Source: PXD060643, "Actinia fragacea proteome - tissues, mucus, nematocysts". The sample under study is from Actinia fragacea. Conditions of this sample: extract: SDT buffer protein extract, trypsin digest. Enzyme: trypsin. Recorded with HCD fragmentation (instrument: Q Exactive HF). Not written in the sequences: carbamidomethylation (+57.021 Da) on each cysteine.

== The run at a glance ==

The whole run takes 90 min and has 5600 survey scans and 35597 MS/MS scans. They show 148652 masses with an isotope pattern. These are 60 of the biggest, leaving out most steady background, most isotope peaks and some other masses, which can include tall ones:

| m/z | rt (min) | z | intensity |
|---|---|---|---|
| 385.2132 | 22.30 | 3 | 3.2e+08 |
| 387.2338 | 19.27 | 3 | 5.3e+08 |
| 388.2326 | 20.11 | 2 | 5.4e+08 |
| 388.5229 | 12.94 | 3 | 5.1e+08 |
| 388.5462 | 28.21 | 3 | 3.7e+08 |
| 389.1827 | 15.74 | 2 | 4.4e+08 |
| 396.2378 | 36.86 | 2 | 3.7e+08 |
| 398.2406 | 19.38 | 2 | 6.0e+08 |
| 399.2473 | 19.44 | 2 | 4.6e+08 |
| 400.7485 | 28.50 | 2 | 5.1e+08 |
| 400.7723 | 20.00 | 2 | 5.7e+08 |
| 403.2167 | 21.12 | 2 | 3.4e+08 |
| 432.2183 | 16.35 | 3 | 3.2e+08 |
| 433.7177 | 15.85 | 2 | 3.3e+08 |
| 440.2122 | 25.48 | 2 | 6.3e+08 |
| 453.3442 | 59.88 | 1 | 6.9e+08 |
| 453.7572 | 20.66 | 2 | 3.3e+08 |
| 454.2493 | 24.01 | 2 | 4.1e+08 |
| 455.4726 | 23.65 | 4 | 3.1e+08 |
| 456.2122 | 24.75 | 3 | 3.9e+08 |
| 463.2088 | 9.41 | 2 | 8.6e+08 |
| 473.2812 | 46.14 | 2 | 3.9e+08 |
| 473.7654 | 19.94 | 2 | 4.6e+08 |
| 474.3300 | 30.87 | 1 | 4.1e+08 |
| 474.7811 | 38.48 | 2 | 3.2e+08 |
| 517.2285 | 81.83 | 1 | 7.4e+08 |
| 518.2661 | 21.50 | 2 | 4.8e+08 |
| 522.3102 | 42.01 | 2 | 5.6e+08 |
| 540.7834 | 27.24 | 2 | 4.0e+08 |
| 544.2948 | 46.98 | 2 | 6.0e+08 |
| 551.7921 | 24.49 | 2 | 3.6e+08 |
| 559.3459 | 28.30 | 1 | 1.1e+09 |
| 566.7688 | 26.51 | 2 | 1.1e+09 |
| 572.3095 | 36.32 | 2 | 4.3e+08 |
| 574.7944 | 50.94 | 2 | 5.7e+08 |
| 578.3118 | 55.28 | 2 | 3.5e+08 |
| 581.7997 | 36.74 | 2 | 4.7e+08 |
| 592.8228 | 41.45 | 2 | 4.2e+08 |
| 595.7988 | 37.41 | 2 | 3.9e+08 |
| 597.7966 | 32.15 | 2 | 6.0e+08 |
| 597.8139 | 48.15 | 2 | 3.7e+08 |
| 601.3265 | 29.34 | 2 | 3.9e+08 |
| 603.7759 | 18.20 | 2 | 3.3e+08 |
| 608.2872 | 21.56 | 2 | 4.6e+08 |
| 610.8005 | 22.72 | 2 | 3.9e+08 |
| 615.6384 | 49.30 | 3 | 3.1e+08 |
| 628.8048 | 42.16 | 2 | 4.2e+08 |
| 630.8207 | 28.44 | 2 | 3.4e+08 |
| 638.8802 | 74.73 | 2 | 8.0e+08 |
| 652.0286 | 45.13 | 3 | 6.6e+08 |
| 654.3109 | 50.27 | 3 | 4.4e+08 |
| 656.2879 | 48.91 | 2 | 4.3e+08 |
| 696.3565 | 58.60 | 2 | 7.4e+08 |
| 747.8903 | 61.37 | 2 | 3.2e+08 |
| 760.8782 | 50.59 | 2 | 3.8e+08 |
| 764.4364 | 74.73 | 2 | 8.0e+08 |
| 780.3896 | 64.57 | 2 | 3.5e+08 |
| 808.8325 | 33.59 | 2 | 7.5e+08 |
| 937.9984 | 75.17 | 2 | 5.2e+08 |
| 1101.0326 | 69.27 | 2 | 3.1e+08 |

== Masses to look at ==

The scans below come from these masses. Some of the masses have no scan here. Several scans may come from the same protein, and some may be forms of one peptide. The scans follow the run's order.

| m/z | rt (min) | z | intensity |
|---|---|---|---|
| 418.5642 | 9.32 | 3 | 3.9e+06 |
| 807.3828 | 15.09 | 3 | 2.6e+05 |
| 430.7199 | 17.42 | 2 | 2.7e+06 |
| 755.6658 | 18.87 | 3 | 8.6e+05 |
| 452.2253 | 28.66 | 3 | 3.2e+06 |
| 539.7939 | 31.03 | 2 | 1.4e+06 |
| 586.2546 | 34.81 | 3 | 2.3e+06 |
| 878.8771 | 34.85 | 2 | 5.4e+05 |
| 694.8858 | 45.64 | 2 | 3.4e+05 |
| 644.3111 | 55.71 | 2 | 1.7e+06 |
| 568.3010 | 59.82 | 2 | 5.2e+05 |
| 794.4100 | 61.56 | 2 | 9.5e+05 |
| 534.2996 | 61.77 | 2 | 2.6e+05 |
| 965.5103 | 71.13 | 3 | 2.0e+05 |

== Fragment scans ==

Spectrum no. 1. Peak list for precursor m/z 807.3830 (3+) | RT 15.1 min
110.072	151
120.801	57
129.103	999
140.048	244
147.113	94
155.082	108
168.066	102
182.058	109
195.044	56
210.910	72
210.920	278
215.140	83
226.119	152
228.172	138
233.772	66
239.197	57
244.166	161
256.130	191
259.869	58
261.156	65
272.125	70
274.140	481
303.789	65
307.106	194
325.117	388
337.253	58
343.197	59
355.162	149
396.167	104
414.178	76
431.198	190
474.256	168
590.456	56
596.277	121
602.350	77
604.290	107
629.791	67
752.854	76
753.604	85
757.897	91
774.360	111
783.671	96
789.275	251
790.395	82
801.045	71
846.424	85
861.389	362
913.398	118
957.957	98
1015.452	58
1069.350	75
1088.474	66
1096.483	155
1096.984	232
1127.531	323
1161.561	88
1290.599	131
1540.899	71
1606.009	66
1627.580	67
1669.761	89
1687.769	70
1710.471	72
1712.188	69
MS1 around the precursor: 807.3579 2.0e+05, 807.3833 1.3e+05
Peptide candidates:
1. VKDEEEDGKVEVDTDEKPTEK isolated at M+1 | 0.90
Source protein: peptidylprolyl isomerase (LOC116290140, A0A6P8HK74, Actinia tenebrosa)
Peaks accounted for: 129.10 -> y1-H2O, 1096.98 -> y19 2+ isotope, 474.26 -> y4, 1096.48 -> y19 2+, 228.17 -> b2, 1290.60 -> y11, 147.11 -> y1, 1161.56 -> y10, 846.42 -> y7, 602.35 -> y5, 414.18 -> b7-H2O 2+, 801.05 -> p-H2O 3+, 629.79 -> b11 2+, 343.20 -> b3

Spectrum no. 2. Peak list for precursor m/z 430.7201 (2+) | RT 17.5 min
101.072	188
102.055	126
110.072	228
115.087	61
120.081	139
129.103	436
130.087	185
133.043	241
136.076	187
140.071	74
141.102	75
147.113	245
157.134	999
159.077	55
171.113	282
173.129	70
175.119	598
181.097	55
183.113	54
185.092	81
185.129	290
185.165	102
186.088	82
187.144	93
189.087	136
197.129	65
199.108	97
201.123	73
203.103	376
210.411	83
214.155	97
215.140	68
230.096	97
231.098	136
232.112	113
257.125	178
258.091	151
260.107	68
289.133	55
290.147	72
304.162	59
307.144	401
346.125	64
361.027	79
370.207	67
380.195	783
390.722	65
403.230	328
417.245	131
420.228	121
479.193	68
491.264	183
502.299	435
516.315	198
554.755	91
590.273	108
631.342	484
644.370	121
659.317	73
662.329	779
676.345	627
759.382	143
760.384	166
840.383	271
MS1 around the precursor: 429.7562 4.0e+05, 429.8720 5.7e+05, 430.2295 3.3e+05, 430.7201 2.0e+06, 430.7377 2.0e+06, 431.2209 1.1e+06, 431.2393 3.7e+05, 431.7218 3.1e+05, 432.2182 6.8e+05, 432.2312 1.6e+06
Peptide candidates:
1. TPCVIDR | 0.98
Source protein: Plexin-A4-like (LOC116299887, A0A6P8IDP2, Actinia tenebrosa)
Peaks accounted for: 380.20 -> y6 2+, 662.33 -> y5, 175.12 -> y1, 502.30 -> y4, 403.23 -> y3, 171.11 -> a2, 133.04 -> imm C(cam), 759.38 -> y6, 199.11 -> b2, 290.15 -> y2, 181.10 -> b2-H2O

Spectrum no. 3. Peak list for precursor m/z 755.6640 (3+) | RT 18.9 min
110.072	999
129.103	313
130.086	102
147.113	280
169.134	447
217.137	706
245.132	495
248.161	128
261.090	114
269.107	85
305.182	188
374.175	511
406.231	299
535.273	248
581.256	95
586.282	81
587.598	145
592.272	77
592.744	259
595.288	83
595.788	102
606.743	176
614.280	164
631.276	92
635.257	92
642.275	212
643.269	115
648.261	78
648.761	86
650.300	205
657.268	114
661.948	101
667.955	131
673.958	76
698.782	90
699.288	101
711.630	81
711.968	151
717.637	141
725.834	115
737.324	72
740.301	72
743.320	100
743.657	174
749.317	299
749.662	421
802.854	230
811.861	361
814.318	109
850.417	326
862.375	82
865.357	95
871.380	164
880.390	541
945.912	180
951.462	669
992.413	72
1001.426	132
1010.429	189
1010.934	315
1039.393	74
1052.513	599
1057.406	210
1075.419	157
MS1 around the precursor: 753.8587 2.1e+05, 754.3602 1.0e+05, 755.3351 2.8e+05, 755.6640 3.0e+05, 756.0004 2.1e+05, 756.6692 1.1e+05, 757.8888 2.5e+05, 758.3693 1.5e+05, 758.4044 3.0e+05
Peptide candidates:
1. LMEMHGDSSSHTTTVDETGTK isolated at M+1 | 0.99
Source protein: Small ribosomal subunit protein eS1 (LOC116287354, A0A6P8H362, Actinia tenebrosa)
Peaks accounted for: 110.07 -> imm H, 217.14 -> a2, 951.46 -> y9, 1052.51 -> y10, 880.39 -> y17 2+, 374.18 -> b3, 245.13 -> b2, 749.66 -> p-NH3 3+, 811.86 -> y16 2+, 850.42 -> y8, 1010.93 -> y19 2+ isotope, 129.10 -> y1-H2O, 406.23 -> y4, 147.11 -> y1, 535.27 -> y5, 802.85 -> y16-H2O 2+, 642.28 -> b5, 1057.41 -> b10-H2O, 650.30 -> y6, 1010.43 -> y19 2+, 305.18 -> y3, 945.91 -> y18 2+, 606.74 -> b11 2+, 871.38 -> y17-H2O 2+, 614.28 -> a5, 1075.42 -> b10, 717.64 -> y20 3+, 1001.43 -> y19-H2O 2+, 248.16 -> y2, 725.83 -> y14 2+, 657.27 -> b12 2+, 261.09 -> internal ME, 814.32 -> b7, 595.79 -> y11 2+ isotope, 130.09 -> y1-NH3, 699.29 -> b13-H2O 2+ isotope, 865.36 -> b16 2+, 698.78 -> b13-H2O 2+, 648.76 -> b12-H2O 2+ isotope, 269.11 -> internal MH, 595.29 -> y11 2+, 586.28 -> y11-H2O 2+, 648.26 -> b12-H2O 2+, 673.96 -> y19 3+

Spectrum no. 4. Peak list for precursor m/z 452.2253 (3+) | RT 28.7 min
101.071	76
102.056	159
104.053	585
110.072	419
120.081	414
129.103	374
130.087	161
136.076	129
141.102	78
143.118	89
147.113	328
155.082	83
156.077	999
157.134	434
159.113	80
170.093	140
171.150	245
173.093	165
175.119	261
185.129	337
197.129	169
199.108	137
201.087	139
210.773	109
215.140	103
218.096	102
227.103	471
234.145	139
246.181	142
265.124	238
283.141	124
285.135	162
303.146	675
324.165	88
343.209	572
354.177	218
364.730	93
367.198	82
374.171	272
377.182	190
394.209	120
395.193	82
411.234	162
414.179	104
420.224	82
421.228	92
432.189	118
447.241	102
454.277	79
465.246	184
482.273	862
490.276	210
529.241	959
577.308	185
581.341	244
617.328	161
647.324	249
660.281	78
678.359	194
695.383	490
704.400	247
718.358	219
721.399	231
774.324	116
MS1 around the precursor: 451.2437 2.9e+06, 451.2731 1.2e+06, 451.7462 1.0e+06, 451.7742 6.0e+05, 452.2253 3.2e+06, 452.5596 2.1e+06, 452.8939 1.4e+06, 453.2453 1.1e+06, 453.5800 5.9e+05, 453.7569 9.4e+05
Peptide candidates: unidentified

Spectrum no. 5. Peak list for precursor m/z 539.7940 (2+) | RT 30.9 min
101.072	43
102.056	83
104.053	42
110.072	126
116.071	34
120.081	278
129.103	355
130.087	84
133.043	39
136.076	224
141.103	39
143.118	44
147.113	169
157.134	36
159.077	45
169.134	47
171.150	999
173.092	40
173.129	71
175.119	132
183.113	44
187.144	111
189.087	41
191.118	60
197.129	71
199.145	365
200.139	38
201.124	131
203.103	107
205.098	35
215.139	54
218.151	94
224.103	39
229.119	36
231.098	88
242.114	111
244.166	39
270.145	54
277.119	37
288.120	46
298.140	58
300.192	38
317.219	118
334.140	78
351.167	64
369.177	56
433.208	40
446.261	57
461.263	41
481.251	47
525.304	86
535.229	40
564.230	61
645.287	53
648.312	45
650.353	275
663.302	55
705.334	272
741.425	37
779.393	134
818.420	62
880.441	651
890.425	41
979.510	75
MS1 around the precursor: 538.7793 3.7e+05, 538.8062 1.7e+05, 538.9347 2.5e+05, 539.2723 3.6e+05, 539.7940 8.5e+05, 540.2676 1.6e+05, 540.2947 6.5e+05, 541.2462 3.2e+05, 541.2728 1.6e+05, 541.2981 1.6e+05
Peptide candidates:
1. VVTEGFEVAK | 0.99
Source protein: T-complex protein 1 subunit zeta-like (LOC116290380, A0A6P8HKX7, Actinia tenebrosa)
Peaks accounted for: 171.15 -> a2, 880.44 -> y8, 199.15 -> b2, 129.10 -> y1-H2O, 120.08 -> imm F, 650.35 -> y6, 147.11 -> y1, 779.39 -> y7, 201.12 -> y2-NH3, 317.22 -> y3, 203.10 -> internal TE-CO, 218.15 -> y2, 231.10 -> internal TE, 130.09 -> y1-NH3, 102.06 -> imm E, 334.14 -> internal EGF, 979.51 -> y9, 446.26 -> y4, 481.25 -> y9-H2O 2+, 288.12 -> internal TEG, 433.21 -> internal GFEV, 300.19 -> b3, 200.14 -> y2-H2O, 277.12 -> internal FE, 229.12 -> internal EV, 205.10 -> internal GF

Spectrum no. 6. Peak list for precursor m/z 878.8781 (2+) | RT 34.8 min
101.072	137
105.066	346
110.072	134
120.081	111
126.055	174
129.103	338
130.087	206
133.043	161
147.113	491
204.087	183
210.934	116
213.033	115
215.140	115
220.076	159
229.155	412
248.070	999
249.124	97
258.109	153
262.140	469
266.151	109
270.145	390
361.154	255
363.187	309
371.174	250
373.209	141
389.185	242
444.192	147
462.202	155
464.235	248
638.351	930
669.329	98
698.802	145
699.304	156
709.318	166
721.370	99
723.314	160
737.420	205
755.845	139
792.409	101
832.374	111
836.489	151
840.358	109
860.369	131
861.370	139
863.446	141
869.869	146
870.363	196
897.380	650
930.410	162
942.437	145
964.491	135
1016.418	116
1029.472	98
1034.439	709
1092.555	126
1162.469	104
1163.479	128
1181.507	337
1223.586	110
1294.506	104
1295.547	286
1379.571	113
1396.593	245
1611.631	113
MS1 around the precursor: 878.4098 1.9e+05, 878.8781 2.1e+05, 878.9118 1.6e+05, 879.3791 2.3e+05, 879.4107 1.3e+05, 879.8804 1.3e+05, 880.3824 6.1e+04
Peptide candidates:
1. SCLTNFHGMNMTTDK | 0.99
Source protein: Small ribosomal subunit protein eS1 (LOC116287354, A0A6P8H362, Actinia tenebrosa)
Peaks accounted for: 248.07 -> b2, 1034.44 -> y9, 897.38 -> y8, 147.11 -> y1, 262.14 -> y2, 129.10 -> y1-H2O, 1181.51 -> y10, 363.19 -> y3, 1295.55 -> y11, 361.15 -> b3, 464.24 -> y4, 1396.59 -> y12, 130.09 -> y1-NH3, 870.36 -> p-NH3 2+, 709.32 -> y6, 133.04 -> imm C(cam), 723.31 -> b6, 220.08 -> a2, 699.30 -> y12 2+ isotope, 462.20 -> b4, 444.19 -> b4-H2O, 869.87 -> p-H2O 2+, 698.80 -> y12 2+, 861.37 -> b7 isotope, 110.07 -> imm H, 860.37 -> b7, 1163.48 -> b10 isotope, 215.14 -> internal LT, 1379.57 -> y12-NH3, 120.08 -> imm F, 832.37 -> a7, 840.36 -> y7, 1162.47 -> b10

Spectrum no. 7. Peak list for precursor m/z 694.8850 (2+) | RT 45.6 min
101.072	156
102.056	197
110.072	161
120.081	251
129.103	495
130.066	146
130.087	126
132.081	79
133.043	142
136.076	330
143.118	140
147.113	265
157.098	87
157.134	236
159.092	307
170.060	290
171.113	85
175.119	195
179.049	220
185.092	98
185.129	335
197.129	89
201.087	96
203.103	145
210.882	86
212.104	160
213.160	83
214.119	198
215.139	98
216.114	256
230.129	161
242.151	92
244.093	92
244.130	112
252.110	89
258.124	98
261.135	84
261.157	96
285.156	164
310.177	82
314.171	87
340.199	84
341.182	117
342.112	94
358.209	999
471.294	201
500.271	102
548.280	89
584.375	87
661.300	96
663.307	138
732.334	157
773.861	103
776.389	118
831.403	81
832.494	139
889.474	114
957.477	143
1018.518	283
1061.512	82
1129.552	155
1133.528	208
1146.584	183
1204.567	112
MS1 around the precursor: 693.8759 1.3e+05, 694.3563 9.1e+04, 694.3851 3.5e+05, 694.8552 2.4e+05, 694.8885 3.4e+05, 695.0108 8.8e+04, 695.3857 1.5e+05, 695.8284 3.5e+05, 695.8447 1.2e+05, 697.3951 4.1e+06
Peptide candidates:
1. LAENQTFLLPNK isolated at M+1 | 0.99
Source protein: Plexin-A4-like (LOC116299887, A0A6P8IDP2, Actinia tenebrosa)
Peaks accounted for: 358.21 -> y3, 129.10 -> y1-H2O, 185.13 -> b2, 147.11 -> y1, 120.08 -> imm F, 157.13 -> a2, 471.29 -> y4, 102.06 -> imm E, 101.07 -> imm Q, 832.49 -> y7, 130.09 -> y1-NH3, 341.18 -> y3-NH3, 244.13 -> y2-NH3, 261.16 -> y2, 314.17 -> b3, 584.38 -> y5, 340.20 -> y3-H2O

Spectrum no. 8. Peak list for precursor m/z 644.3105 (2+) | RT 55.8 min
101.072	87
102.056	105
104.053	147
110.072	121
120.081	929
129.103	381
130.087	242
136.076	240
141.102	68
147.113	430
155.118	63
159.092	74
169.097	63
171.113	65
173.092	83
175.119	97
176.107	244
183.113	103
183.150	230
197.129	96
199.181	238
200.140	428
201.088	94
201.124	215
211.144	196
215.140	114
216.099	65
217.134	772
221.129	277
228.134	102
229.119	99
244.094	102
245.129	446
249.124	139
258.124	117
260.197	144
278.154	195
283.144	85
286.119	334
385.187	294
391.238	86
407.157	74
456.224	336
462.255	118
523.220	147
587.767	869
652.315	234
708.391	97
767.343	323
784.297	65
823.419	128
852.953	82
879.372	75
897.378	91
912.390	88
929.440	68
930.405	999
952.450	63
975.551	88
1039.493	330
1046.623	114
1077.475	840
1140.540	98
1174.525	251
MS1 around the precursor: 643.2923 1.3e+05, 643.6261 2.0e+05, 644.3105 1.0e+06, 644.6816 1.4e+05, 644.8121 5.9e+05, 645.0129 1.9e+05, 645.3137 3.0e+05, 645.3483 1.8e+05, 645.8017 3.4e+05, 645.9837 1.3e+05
Peptide candidates:
1. IPFYDCTLMK | 0.99
Source protein: Plexin-A4-like (LOC116299887, A0A6P8IDP2, Actinia tenebrosa)
Peaks accounted for: 930.41 -> y7, 120.08 -> imm F, 587.77 -> y9 2+, 1077.48 -> y8, 217.13 -> internal PF-CO, 245.13 -> internal PF, 147.11 -> y1, 129.10 -> y1-H2O, 767.34 -> y6, 1174.53 -> y9, 130.09 -> y1-NH3, 136.08 -> imm Y, 652.32 -> y5, 183.15 -> a2, 211.14 -> b2, 278.15 -> y2, 104.05 -> imm M, 523.22 -> internal PFYD, 215.14 -> internal TL, 197.13 -> internal TL-H2O, 897.38 -> b7, 912.39 -> y7-H2O, 391.24 -> y3, 879.37 -> b7-H2O, 784.30 -> internal PFYDCT

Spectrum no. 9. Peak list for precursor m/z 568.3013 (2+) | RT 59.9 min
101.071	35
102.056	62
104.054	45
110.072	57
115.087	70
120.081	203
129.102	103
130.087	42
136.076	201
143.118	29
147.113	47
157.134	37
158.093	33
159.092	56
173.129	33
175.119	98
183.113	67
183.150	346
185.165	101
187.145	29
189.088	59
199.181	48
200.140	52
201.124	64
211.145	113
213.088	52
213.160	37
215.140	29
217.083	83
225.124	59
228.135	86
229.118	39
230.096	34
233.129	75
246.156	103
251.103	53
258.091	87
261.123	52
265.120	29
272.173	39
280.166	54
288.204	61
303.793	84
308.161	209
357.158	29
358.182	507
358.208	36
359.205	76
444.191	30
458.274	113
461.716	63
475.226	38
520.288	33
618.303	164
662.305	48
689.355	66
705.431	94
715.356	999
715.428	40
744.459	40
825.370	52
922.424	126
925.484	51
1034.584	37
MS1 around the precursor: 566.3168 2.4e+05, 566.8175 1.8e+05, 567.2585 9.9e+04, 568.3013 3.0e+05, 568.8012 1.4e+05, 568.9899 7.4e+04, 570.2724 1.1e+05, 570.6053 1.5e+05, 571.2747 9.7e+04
Peptide candidates: none found

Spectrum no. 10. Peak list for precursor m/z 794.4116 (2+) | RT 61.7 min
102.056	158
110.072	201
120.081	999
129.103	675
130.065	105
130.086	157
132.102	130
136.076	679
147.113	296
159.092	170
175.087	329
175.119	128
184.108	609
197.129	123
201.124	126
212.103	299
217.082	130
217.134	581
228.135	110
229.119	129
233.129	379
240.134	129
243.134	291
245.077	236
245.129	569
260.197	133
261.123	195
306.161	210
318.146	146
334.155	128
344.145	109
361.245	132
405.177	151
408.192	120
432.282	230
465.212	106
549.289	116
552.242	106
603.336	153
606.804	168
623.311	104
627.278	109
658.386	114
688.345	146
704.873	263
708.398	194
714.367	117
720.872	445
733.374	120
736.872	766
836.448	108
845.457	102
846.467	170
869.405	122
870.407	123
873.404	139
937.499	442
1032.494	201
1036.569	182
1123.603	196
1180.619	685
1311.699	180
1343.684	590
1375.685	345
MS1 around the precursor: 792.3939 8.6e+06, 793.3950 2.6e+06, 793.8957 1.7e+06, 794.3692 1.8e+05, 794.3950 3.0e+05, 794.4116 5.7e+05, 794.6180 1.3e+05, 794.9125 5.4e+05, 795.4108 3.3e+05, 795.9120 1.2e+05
Peptide candidates: no peptide assigned

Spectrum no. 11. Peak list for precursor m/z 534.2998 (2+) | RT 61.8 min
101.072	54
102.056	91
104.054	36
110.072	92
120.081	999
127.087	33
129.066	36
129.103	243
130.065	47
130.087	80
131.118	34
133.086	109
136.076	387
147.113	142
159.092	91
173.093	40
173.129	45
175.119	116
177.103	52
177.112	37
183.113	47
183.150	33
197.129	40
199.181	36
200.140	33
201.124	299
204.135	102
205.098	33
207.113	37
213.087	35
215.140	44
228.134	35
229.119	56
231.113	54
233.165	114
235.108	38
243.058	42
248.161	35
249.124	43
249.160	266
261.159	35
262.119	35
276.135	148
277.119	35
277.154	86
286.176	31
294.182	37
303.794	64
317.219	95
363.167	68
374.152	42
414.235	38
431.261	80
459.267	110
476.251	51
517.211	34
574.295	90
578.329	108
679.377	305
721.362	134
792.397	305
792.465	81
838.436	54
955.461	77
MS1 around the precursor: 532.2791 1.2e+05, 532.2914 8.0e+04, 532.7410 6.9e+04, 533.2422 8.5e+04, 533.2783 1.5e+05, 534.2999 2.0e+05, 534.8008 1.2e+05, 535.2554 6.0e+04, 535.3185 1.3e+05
Peptide candidates:
1. AGFLTFNLGK | 0.99
Source protein: Plexin-A4-like (LOC116299887, A0A6P8IDP2, Actinia tenebrosa)
Peaks accounted for: 120.08 -> imm F, 679.38 -> y6, 129.10 -> y1-H2O, 276.14 -> b3, 147.11 -> y1, 578.33 -> y5, 204.14 -> y2, 317.22 -> y3, 792.47 -> y7, 431.26 -> y4, 130.09 -> y1-NH3, 363.17 -> internal TFN, 101.07 -> a2, 476.25 -> internal LTFN, 414.24 -> y4-NH3, 129.07 -> b2

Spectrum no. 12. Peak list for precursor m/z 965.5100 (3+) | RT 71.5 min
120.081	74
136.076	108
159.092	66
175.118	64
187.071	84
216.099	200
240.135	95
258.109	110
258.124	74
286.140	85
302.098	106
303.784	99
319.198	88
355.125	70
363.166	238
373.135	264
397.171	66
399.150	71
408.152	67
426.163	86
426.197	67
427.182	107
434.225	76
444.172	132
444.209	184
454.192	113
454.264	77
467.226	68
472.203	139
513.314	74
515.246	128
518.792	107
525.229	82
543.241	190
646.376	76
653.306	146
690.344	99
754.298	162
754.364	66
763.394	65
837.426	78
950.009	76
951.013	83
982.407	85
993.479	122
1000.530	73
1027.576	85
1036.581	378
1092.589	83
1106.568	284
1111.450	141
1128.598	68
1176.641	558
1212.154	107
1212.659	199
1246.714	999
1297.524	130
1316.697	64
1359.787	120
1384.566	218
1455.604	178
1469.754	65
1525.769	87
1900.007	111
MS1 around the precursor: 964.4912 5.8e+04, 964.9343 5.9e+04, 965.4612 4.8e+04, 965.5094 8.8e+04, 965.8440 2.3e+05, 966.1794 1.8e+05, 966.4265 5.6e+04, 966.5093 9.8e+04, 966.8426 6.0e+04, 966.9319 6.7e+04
Peptide candidates:
1. AGEDVAPAAITPSMSHIPLPPSELPLAGR | 0.90
Source protein: Transporter (LOC116296259, A0A6P8I597, Actinia tenebrosa)
Peaks accounted for: 1246.71 -> y12, 1176.64 -> y23 2+, 1036.58 -> y10, 373.14 -> b4, 1212.66 -> y24 2+ isotope, 543.24 -> b6, 444.21 -> a5, 653.31 -> internal PSMSHI, 472.20 -> b5, 515.25 -> a6, 1359.79 -> y13, 454.19 -> b5-H2O, 258.11 -> b3, 518.79 -> y10 2+, 1212.15 -> y24 2+, 302.10 -> internal GED, 240.14 -> internal APA, 286.14 -> internal DVA, 187.07 -> internal GE, 1092.59 -> y21 2+, 525.23 -> b6-H2O, 454.26 -> internal PAAIT, 950.01 -> y18 2+, 513.31 -> y5, 1000.53 -> y19 2+, 355.13 -> b4-H2O, 175.12 -> y1

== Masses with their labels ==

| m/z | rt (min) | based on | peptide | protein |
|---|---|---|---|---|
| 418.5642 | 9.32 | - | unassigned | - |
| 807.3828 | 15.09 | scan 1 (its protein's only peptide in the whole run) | VKDEEEDGKVEVDTDEKPTEK isolated at M+1 | peptidylprolyl isomerase (A0A6P8HK74) (rests on one peptide) |
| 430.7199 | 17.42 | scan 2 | TPCVIDR | Plexin-A4-like (A0A6P8IDP2) |
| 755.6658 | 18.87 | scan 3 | LMEMHGDSSSHTTTVDETGTK isolated at M+1 | Small ribosomal subunit protein eS1 (A0A6P8H362) |
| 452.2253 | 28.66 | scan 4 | unassigned | - |
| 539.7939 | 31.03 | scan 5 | VVTEGFEVAK | T-complex protein 1 subunit zeta-like (A0A6P8HKX7) |
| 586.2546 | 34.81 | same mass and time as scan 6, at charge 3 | SCLTNFHGMNMTTDK | Small ribosomal subunit protein eS1 (A0A6P8H362) |
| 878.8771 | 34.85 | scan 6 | SCLTNFHGMNMTTDK | Small ribosomal subunit protein eS1 (A0A6P8H362) |
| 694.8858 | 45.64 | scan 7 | LAENQTFLLPNK isolated at M+1 | Plexin-A4-like (A0A6P8IDP2) |
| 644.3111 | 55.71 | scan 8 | IPFYDCTLMK | Plexin-A4-like (A0A6P8IDP2) |
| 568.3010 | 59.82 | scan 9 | unassigned | - |
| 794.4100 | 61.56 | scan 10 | unassigned | - |
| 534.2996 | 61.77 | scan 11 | AGFLTFNLGK | Plexin-A4-like (A0A6P8IDP2) |
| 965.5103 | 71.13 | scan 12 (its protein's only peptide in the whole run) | AGEDVAPAAITPSMSHIPLPPSELPLAGR | Transporter (A0A6P8I597) (rests on one peptide) |

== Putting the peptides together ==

- Scans 2, 7, 8 and 11: 4 peptides of Plexin-A4-like (LOC116299887, A0A6P8IDP2, Actinia tenebrosa). These scans cover residues 632-641, 691-702, 967-973 and 1205-1214 of its 1866 residues.
- Scans 3 and 6: 2 peptides of Small ribosomal subunit protein eS1 (LOC116287354, A0A6P8H362, Actinia tenebrosa). These scans cover residues 94-108 and 227-247 of its 261 residues.